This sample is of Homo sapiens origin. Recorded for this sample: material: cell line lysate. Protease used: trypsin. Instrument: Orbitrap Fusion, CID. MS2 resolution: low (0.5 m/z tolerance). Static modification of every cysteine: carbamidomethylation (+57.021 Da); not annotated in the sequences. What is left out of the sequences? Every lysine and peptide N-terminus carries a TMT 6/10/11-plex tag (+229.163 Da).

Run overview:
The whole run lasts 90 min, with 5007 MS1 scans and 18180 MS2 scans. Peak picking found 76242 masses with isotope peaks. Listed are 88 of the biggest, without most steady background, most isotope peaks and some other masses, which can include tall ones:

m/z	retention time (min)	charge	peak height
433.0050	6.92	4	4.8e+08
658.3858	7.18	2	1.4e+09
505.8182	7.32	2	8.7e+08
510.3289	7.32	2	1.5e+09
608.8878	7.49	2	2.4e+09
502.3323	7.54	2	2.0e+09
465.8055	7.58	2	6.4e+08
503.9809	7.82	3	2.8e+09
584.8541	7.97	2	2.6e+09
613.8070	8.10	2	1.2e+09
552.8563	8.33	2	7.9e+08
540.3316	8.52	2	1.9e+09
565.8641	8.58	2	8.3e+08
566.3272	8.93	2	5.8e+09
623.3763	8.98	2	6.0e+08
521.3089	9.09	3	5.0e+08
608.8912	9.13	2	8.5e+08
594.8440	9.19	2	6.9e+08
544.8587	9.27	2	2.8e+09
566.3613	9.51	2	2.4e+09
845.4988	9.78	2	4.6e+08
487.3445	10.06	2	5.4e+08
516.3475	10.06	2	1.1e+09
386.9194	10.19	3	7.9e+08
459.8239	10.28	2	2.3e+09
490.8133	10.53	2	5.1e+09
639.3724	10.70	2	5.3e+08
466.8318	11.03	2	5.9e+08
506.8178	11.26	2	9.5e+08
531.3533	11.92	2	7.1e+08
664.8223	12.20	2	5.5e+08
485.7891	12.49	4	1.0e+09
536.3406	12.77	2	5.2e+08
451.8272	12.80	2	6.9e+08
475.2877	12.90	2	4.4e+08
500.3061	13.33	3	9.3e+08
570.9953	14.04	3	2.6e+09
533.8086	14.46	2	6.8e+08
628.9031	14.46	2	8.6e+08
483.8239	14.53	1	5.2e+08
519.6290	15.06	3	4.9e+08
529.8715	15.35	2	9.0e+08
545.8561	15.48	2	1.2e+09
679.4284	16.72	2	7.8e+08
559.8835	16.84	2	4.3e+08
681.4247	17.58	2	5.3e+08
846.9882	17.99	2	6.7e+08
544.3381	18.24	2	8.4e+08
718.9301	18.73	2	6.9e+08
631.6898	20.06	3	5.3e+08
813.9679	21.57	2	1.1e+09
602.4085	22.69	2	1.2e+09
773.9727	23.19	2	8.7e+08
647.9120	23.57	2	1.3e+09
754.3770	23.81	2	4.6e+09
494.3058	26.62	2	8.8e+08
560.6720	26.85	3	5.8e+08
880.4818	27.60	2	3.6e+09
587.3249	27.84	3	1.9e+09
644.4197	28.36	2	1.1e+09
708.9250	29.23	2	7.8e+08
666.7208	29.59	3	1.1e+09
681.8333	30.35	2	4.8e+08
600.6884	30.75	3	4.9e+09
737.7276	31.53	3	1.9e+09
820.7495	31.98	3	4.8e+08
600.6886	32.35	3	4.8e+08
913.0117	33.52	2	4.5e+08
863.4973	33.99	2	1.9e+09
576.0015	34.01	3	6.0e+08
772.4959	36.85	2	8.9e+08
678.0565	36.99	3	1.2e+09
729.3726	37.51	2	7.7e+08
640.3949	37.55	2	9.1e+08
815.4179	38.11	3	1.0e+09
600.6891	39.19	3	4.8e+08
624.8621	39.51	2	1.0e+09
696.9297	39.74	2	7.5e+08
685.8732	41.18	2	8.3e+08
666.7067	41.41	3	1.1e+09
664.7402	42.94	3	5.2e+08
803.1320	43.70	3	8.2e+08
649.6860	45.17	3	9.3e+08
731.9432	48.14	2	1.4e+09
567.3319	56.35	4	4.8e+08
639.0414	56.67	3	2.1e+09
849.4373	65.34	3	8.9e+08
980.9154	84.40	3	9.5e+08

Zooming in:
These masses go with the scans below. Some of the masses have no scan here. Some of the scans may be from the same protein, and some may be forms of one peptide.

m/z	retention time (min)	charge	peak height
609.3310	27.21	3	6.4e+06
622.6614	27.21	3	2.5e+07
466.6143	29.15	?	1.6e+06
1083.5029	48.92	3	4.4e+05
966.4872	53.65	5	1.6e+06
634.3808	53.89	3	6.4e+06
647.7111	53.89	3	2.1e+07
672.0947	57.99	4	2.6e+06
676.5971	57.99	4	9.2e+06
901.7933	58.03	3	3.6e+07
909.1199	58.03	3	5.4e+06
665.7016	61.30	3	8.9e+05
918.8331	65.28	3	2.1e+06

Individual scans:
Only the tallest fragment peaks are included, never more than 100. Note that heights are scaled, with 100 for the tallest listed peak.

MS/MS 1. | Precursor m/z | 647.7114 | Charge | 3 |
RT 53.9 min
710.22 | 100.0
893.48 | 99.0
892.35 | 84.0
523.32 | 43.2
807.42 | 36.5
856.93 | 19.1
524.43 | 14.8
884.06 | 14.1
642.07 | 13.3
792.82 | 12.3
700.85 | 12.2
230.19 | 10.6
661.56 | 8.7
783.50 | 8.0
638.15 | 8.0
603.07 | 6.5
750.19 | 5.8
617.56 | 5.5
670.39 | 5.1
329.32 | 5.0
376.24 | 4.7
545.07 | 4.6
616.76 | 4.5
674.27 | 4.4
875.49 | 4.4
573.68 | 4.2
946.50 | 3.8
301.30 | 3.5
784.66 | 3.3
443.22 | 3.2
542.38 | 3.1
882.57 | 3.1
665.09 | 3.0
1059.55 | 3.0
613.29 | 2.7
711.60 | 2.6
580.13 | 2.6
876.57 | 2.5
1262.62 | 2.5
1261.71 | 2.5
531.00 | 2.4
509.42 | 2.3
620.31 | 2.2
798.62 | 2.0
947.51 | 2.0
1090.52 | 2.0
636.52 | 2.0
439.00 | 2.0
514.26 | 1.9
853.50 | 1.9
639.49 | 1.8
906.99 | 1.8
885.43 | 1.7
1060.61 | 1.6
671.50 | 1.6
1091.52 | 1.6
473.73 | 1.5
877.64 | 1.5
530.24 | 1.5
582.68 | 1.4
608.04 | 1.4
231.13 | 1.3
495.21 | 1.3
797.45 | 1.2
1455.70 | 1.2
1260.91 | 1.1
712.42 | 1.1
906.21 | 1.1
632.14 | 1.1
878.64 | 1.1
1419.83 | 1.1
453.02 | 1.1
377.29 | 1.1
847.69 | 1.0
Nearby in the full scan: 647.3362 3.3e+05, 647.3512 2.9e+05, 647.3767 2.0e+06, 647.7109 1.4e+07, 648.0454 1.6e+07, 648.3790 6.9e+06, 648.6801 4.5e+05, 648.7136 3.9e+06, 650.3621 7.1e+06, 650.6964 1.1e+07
Shortlist:
1) VNVAGLVLAGSADFK with a sodium ion in place of a proton (+21.982 Da); the site is not settled (high)
Marked peaks:
301.30: a1
329.32: b1
376.24: y1
377.29: y1 M+1
443.22: b2
523.32: y2
524.43: y2 M+1
542.38: b3
613.29: b4
665.09: y11^2
670.39: b5
671.50: b5 M+1
700.85: y12^2 or b13-H2O^2
710.22: b13^2
750.19: y13^2
783.50: b6
784.66: b6 M+1
807.42: y14^2
875.49: y6
876.57: y6 M+1
882.57: b7
946.50: y7
947.51: y7 M+1
1059.55: y8
1060.61: y8 M+1

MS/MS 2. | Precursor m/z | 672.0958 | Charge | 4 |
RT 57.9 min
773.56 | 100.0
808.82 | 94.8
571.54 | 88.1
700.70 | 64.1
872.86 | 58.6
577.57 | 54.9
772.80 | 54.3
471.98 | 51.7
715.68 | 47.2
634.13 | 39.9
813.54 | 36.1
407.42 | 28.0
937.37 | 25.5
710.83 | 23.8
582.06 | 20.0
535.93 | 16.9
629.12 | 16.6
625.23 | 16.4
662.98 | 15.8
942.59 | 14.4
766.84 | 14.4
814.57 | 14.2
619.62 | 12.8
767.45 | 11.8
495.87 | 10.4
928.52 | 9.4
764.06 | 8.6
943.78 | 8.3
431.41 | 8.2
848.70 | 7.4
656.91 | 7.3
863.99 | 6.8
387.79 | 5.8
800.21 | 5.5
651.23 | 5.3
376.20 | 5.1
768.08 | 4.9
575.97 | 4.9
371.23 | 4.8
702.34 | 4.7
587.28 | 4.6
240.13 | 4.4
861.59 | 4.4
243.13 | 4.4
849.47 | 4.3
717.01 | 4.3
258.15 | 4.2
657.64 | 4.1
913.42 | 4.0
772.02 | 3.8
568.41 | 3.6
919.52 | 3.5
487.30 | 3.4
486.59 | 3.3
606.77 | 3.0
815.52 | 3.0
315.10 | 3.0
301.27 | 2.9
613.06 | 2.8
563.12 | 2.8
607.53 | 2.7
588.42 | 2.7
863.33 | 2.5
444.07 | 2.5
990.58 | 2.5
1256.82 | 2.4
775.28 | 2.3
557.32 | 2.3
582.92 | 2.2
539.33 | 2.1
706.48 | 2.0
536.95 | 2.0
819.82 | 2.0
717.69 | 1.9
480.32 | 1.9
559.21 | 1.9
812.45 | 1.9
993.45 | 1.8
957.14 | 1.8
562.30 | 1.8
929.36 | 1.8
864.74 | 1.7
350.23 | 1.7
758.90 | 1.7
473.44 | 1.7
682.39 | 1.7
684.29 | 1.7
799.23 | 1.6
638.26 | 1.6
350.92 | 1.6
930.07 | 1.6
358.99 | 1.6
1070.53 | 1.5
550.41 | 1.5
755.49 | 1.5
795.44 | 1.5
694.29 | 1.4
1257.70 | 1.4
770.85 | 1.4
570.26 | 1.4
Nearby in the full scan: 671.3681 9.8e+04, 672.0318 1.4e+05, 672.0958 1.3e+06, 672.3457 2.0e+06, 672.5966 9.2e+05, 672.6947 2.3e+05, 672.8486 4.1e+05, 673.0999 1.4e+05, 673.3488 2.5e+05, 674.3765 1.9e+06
Shortlist:
1) VEEILEQADYLYESGET[-18.0106]EK (low)
2) VEEILEQADYLYESGETE[-18.0106]K (very low)
3) VEEILEQADYLYESGE[-18.0106]TEK (very low)
Marked peaks (first sequence):
301.27: a1
376.20: y1
387.79: y5^2
407.42: b5^2
431.41: y6^2
471.98: b6^2
495.87: y7^2
535.93: b7^2
577.57: y8^2
587.28: b3
629.12: b9^2
634.13: y9^2
710.83: b10^2
715.68: y10^2
764.06: y11-H2O^2
766.84: b11^2
772.80: y11^2
808.82: y12^2
813.54: b5
814.57: b5 M+1
848.70: b12^2
861.59: y6
872.86: y13^2
937.37: y14^2
942.59: b6
943.78: b6 M+1
990.58: y7
1256.82: b9
1257.70: b9 M+1

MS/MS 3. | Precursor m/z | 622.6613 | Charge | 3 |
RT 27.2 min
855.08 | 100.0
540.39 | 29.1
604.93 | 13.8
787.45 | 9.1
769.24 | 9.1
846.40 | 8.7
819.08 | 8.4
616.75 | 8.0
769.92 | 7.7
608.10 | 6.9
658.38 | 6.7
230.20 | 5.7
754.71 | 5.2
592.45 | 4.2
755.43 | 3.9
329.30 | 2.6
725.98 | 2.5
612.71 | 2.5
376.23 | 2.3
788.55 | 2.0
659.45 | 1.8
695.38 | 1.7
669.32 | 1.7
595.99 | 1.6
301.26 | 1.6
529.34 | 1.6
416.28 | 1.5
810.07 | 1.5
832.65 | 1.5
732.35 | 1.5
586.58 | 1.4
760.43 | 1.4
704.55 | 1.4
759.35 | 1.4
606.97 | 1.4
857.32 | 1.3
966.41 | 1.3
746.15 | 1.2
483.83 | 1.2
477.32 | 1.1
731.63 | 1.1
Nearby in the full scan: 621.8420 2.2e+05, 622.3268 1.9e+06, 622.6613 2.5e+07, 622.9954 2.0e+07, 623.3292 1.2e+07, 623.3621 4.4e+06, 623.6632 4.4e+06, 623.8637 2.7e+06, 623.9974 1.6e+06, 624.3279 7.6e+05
Shortlist: unidentified

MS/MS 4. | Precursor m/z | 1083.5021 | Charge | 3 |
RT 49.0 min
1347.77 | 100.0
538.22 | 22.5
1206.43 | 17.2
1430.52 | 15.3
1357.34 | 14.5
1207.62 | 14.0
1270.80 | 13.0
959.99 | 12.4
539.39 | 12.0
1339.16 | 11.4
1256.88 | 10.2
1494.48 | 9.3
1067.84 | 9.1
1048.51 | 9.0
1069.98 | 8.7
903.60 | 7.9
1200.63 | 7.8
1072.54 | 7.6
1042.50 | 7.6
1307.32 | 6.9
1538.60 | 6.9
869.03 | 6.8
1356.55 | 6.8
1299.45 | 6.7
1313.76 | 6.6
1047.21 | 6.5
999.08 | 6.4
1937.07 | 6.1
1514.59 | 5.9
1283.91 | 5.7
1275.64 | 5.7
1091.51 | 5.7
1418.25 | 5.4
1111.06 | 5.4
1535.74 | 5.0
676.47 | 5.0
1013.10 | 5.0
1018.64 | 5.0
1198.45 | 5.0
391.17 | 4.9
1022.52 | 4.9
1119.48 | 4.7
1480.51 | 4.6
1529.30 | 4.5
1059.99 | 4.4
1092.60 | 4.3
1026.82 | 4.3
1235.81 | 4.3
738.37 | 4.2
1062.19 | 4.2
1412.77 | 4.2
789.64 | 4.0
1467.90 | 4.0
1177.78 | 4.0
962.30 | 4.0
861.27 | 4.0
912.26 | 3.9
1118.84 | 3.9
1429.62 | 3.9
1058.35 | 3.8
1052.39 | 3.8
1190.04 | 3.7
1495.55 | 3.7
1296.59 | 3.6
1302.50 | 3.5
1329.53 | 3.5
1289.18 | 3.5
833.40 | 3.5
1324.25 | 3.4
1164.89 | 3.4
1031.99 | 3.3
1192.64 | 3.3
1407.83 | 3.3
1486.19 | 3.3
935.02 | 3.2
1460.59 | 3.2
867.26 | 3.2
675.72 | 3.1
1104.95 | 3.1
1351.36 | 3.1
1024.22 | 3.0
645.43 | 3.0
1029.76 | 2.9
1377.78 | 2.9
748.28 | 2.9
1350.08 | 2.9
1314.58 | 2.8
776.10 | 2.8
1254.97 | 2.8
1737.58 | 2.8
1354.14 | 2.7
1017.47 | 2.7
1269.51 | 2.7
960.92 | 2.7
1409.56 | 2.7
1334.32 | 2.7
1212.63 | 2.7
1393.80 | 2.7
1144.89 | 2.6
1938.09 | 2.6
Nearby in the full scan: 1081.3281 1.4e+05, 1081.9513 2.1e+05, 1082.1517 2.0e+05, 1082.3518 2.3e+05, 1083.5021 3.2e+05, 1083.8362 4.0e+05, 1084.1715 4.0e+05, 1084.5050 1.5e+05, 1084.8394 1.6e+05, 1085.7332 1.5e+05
Shortlist:
1) YGLLANTEDPTEMASLDSDEETVFESR (high)
Marked peaks:
391.17: y3
538.22: y4
676.47: b4
738.37: y6
867.26: y7
1069.98: b18^2
1091.51: b8
1092.60: b8 M+1
1198.45: y10
1206.43: b9
1207.62: b9 M+1
1494.48: b25^2

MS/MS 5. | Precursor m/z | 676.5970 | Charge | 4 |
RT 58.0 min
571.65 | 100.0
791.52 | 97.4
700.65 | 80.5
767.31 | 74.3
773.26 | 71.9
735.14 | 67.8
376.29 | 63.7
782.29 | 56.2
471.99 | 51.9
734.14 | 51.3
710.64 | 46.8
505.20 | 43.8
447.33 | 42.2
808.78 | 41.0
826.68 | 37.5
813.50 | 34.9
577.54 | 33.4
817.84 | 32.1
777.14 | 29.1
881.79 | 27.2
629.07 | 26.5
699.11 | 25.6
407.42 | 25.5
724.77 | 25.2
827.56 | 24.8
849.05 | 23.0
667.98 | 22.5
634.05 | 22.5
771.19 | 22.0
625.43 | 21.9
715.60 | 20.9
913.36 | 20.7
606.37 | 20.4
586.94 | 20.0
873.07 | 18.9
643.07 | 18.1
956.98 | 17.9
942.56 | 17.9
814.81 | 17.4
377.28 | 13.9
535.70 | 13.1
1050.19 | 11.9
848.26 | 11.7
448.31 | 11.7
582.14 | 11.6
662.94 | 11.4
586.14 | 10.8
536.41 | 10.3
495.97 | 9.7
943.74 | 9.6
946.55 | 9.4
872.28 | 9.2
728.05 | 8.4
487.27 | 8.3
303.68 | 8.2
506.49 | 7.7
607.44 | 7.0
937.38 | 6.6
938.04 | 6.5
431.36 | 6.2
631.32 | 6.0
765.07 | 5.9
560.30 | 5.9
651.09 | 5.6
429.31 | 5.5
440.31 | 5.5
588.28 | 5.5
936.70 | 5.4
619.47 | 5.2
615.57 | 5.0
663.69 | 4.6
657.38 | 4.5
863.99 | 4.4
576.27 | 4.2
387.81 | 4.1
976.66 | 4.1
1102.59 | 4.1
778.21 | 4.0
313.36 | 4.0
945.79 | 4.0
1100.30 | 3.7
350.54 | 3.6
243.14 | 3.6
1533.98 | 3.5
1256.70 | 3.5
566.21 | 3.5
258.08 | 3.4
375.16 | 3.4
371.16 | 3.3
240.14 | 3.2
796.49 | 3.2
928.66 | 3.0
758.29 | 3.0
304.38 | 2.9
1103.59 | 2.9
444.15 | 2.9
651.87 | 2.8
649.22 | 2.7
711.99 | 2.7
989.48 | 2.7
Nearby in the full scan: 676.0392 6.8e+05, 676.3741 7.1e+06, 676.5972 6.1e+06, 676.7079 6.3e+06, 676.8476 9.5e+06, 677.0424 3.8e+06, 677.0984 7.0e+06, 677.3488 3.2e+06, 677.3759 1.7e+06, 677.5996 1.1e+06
Shortlist:
1) VEEILEQADYLYESGETEK (very high)
Marked peaks:
303.68: y3^2
376.29: y1
377.28: y1 M+1
407.42: b5^2
471.99: b6^2
487.27: y2-H2O
505.20: y2
588.28: y3-H2O
606.37: y3
607.44: y3 M+1
629.07: b9^2
634.05: y9-H2O^2
643.07: y9^2
700.65: b4
710.64: b10^2
715.60: y10-H2O^2
724.77: y10^2
735.14: y4
767.31: b11^2
782.29: y11^2
813.50: b5
817.84: y12^2
848.26: b12^2
881.79: y13^2
913.36: b13^2
942.56: b6
943.74: b6 M+1
1100.30: b17^2
1256.70: b9

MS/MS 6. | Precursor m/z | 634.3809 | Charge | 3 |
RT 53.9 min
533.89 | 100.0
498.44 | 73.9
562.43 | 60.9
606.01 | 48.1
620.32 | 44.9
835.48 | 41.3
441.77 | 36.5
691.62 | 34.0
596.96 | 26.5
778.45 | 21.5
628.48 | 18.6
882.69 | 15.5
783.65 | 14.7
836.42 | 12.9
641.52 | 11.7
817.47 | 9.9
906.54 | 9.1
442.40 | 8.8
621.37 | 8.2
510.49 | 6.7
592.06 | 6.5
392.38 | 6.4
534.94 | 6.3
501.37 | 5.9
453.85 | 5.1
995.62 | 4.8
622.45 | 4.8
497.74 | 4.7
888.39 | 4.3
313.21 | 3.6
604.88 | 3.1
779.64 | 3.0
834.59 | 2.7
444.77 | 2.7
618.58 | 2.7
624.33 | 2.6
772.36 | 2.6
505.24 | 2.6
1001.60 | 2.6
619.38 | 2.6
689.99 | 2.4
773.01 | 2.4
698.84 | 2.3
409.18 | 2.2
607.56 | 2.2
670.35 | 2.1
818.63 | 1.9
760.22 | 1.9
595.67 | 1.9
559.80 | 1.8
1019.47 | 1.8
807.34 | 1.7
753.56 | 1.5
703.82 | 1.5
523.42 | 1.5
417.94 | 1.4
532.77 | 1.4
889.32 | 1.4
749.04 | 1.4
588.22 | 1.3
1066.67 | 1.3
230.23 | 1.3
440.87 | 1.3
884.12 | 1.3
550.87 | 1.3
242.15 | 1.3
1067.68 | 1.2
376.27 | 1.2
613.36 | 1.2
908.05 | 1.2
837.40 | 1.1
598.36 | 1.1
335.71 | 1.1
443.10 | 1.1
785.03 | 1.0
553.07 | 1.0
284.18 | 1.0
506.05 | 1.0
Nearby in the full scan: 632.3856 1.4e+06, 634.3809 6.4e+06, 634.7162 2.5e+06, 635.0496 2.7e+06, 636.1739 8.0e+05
Compared with scan 1, this peptide measures about 39.99 Da lighter. Shared peaks include scan 1's b5, b6 and b7. Moved by the same mass, divided by the ion's charge: that scan's b13^2 to 689.99, y6 to 835.48, y7 to 906.54.
Shortlist:
1) VNVAGLVLAGSAD[-18.0106]FK (high)
Marked peaks:
441.77: b7^2
453.85: y7^2
498.44: b8^2
501.37: y8-H2O^2
510.49: y8^2
533.89: b9^2
562.43: b10^2
596.96: b11-H2O^2
606.01: b11^2
620.32: y3
621.37: y3 M+1
628.48: parent-H2O^3
641.52: b12^2
670.35: b5
689.99: b13^2
691.62: y4
778.45: y5
779.64: y5 M+1
783.65: b6
817.47: y6-H2O
818.63: y6-H2O M+1
835.48: y6
836.42: y6 M+1
882.69: b7
906.54: y7
995.62: b8
1001.60: y8-H2O

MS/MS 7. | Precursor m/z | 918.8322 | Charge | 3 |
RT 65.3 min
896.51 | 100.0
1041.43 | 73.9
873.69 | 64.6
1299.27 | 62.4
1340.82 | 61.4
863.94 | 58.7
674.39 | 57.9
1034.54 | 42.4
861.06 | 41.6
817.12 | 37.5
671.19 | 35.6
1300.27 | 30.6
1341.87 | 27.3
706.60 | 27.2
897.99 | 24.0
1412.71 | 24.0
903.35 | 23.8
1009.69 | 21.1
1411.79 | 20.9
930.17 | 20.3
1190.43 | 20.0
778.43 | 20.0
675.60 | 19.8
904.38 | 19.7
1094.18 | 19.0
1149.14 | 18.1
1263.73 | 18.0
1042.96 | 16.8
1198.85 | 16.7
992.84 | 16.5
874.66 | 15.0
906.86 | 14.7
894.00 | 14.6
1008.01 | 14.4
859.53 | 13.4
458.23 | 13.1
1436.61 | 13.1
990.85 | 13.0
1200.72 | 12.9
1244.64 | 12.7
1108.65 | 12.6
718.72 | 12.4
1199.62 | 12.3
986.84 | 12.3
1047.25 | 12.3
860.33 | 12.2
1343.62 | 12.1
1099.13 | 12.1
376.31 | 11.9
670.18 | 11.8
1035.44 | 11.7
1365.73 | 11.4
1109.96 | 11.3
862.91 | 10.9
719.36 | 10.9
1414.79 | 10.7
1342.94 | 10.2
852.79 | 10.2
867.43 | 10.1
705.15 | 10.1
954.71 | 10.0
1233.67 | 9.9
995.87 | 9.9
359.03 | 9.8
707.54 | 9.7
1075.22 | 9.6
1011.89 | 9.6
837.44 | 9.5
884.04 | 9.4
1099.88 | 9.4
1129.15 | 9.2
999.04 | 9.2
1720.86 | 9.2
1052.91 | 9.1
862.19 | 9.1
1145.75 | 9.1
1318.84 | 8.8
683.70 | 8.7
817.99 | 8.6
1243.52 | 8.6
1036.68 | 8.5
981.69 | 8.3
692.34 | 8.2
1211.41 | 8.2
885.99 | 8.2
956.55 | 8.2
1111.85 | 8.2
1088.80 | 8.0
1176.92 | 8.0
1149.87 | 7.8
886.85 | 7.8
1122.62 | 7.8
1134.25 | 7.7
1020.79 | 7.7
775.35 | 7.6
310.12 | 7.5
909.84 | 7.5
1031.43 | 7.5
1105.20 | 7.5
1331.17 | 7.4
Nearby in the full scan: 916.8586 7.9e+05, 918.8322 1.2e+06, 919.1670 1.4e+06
Shortlist: no reliable match

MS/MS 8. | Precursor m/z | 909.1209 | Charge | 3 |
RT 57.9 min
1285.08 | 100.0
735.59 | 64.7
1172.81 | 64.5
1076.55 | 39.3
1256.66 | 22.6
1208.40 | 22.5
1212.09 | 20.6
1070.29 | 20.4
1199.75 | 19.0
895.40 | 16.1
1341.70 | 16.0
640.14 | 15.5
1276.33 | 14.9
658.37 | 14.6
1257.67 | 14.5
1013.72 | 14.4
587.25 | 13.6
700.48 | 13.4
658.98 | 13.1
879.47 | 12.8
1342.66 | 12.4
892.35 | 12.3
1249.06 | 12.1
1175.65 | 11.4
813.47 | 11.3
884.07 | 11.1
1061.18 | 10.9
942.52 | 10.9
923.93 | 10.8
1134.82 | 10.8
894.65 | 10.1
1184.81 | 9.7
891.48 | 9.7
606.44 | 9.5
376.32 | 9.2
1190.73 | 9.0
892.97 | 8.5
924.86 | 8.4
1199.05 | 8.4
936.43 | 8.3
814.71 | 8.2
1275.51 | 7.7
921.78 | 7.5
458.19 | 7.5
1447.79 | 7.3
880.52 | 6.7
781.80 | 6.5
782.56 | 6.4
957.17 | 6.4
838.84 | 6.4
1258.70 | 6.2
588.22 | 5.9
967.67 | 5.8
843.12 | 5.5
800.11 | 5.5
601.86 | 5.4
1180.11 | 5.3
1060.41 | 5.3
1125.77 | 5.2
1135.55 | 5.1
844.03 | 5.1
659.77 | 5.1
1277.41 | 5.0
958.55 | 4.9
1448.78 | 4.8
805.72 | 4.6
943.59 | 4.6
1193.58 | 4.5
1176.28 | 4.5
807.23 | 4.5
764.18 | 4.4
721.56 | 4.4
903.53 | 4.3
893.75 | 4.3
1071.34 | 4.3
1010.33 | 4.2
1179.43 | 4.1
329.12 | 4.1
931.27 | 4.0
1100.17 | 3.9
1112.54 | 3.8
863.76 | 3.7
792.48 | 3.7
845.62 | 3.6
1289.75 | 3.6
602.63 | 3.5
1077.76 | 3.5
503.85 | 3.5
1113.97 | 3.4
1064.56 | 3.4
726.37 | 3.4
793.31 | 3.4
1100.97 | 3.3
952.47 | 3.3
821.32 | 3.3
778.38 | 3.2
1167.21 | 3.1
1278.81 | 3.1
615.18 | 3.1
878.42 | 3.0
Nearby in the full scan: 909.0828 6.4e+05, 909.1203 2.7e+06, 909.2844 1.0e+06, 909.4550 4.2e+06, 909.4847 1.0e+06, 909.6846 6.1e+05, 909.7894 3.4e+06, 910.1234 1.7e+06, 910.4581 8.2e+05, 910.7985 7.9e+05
Against scan 5, this peptide measures about 21.98 Da heavier. Shared peaks include scan 5's b4, b5, b6, y1, y3 and y4. Moved by the same mass, divided by the ion's charge: that scan's b9 to 1278.81, b9^2 to 640.14, b10^2 to 721.56, b13^2 to 923.93, y13^2 to 892.35.
Shortlist:
1) VEEILEQADYLYESGETEK plus a sodium ion in place of a proton (+21.982 Da), site not determined (high)
Marked peaks:
329.12: b1
376.32: y1
458.19: b2
587.25: b3
588.22: b3 M+1
606.44: y3
640.14: b9^2
700.48: b4
721.56: b10^2
735.59: y4
792.48: y5
813.47: b5
879.47: y6
880.52: y6 M+1
892.35: y13^2
923.93: b13^2
942.52: b6
943.59: b6 M+1
957.17: y14^2
967.67: b14^2
1013.72: y15^2
1070.29: y16^2
1134.82: y17^2
1175.65: b18^2
1199.05: y18^2
1278.81: b9
1447.79: y10
1448.78: y10 M+1

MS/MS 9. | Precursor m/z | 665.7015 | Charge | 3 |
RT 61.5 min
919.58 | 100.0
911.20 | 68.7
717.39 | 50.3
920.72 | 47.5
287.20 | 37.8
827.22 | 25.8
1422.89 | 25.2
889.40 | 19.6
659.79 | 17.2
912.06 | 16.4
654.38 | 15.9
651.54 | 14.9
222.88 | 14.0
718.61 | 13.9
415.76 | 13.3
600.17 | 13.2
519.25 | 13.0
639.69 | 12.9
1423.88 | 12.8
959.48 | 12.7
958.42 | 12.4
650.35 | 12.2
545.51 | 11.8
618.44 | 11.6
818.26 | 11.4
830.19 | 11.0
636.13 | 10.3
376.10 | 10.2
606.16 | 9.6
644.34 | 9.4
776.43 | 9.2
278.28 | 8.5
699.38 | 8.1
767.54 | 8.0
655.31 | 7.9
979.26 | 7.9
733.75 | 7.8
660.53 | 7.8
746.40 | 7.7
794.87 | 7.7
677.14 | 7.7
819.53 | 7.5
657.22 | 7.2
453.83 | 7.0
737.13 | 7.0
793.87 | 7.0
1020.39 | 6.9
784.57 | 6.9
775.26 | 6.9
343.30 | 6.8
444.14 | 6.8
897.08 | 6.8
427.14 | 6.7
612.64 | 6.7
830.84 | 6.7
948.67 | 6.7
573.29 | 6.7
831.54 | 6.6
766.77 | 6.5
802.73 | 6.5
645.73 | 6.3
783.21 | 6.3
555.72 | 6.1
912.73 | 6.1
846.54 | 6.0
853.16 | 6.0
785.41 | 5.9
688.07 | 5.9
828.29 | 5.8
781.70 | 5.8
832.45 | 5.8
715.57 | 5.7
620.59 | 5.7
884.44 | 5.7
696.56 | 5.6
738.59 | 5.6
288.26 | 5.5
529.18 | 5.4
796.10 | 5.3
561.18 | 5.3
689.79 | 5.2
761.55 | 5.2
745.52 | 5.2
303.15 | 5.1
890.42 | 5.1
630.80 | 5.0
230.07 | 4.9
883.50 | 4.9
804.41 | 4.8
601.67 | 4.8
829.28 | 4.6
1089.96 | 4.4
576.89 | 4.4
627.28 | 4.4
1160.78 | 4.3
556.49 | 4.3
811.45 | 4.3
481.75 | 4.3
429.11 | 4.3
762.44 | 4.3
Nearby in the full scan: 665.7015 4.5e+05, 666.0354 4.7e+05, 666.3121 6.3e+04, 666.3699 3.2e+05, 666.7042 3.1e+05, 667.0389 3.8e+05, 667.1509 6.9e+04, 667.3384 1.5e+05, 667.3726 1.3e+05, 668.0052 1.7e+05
Shortlist:
1) LTSSVLQMAFDELRR (very high)
Marked peaks:
222.88: y3^2 or b2^2
287.20: y4^2
343.30: b1
415.76: b6^2
453.83: y7^2
519.25: y8^2
545.51: b8^2
573.29: y4
618.44: b4
639.69: y10^2
654.38: b10^2
659.79: parent-H2O^3
699.38: b5-H2O
717.39: b5
767.54: b12-H2O^2 or y13-H2O^2
776.43: y13^2 or b12^2
827.22: y14^2
889.40: y7-NH3
890.42: y7-NH3 M+1
911.20: b14^2
958.42: b7
1160.78: b9
1422.89: b11
1423.88: b11 M+1

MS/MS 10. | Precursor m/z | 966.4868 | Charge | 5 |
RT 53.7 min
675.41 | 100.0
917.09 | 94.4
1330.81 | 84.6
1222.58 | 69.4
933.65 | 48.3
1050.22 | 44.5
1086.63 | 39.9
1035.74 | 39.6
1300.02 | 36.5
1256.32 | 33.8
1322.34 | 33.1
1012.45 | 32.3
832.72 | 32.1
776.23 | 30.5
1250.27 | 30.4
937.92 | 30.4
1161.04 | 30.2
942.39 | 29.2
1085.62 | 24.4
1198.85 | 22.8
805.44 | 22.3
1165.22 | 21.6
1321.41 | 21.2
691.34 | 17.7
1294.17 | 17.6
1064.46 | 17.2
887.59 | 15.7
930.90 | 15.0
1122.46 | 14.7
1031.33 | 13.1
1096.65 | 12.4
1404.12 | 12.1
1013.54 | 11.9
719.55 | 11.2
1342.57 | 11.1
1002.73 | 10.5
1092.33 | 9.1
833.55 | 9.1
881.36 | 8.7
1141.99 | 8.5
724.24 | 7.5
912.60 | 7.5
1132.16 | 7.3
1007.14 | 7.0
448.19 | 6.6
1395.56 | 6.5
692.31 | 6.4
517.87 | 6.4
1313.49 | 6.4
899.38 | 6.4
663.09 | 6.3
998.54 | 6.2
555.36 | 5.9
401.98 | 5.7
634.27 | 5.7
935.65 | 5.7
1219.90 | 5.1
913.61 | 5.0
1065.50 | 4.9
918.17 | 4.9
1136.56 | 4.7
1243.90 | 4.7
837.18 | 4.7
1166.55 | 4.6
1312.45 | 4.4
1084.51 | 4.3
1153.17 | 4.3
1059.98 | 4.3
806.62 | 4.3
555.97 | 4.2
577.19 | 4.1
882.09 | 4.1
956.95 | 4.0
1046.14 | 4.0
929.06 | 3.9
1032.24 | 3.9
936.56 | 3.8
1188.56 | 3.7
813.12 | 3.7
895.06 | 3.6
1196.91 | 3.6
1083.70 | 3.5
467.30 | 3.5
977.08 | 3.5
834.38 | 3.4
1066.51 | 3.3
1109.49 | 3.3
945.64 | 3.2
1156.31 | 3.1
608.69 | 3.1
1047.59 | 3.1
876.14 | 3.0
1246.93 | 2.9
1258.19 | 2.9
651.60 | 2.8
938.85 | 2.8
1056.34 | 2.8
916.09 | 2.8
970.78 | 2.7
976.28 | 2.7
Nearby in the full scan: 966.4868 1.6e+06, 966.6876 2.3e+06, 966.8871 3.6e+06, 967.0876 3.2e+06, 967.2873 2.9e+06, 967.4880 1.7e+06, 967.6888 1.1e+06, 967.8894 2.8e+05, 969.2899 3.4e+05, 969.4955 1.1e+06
Shortlist:
1) NTKPPLSQLLICQAFPAVAQCTLHTDDNATMQNGGECLR (very high)
Marked peaks:
448.19: y3
577.19: y4
634.27: y5
691.34: y6
692.31: y6 M+1
719.55: b9^2
776.23: b10^2
805.44: y7
806.62: y7 M+1
832.72: b11^2
933.65: y8
1002.73: y27^3
1012.45: b14^2
1050.22: b24^3
1064.46: y9
1065.50: y9 M+1
1085.62: b15^2
1161.04: y20^2
1321.41: y24-H2O^2
1404.12: y25^2

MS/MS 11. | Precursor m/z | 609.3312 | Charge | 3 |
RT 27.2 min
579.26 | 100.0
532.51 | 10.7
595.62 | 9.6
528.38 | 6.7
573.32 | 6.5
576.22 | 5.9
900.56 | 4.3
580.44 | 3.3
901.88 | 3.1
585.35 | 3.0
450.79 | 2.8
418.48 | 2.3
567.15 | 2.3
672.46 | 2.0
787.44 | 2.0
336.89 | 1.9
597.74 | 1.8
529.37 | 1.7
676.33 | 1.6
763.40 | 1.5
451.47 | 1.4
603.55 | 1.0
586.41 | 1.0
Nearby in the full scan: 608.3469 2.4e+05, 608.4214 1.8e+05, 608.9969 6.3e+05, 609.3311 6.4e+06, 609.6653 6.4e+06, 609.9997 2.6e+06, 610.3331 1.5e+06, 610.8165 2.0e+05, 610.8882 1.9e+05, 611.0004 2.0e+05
Shortlist:
1) VSLEEIYSGCT[-18.0106]K (very low)
2) VSLEEIYS[-18.0106]GCTK (very low)
Marked peaks (first sequence):
450.79: b6^2
532.51: b7^2
595.62: b9-H2O^2
676.33: y4
763.40: y5
787.44: b5
900.56: b6

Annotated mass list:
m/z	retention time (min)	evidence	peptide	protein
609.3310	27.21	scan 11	VSLEEIYSGCT[-18.0106]K (only a guess)	DNAJB4 (or a close relative), if the peptide is right
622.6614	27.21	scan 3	unknown	-
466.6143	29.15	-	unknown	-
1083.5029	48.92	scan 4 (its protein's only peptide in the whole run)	YGLLANTEDPTEMASLDSDEETVFESR	FAM174C (rests on one peptide)
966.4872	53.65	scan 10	NTKPPLSQLLICQAFPAVAQCTLHTDDNATMQNGGECLR	IPO9
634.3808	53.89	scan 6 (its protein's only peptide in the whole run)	VNVAGLVLAGSAD[-18.0106]FK	ETF1 (rests on one peptide)
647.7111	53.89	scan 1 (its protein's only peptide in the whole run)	VNVAGLVLAGSADFK with a sodium ion in place of a proton (+21.982 Da); the site is not settled	ETF1 (rests on one peptide)
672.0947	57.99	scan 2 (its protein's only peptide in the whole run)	VEEILEQADYLYESGET[-18.0106]EK (site uncertain)	RMDN1 (rests on one peptide)
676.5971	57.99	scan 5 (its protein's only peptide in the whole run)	VEEILEQADYLYESGETEK	RMDN1 (rests on one peptide)
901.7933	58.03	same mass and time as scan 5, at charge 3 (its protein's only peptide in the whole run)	VEEILEQADYLYESGETEK	RMDN1 (rests on one peptide)
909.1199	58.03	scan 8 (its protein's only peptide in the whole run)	VEEILEQADYLYESGETEK + a sodium ion in place of a proton (+21.982 Da) (site open)	RMDN1 (rests on one peptide)
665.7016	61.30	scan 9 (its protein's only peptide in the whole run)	LTSSVLQMAFDELRR	AKAP11 (rests on one peptide)
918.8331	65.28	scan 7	unknown	-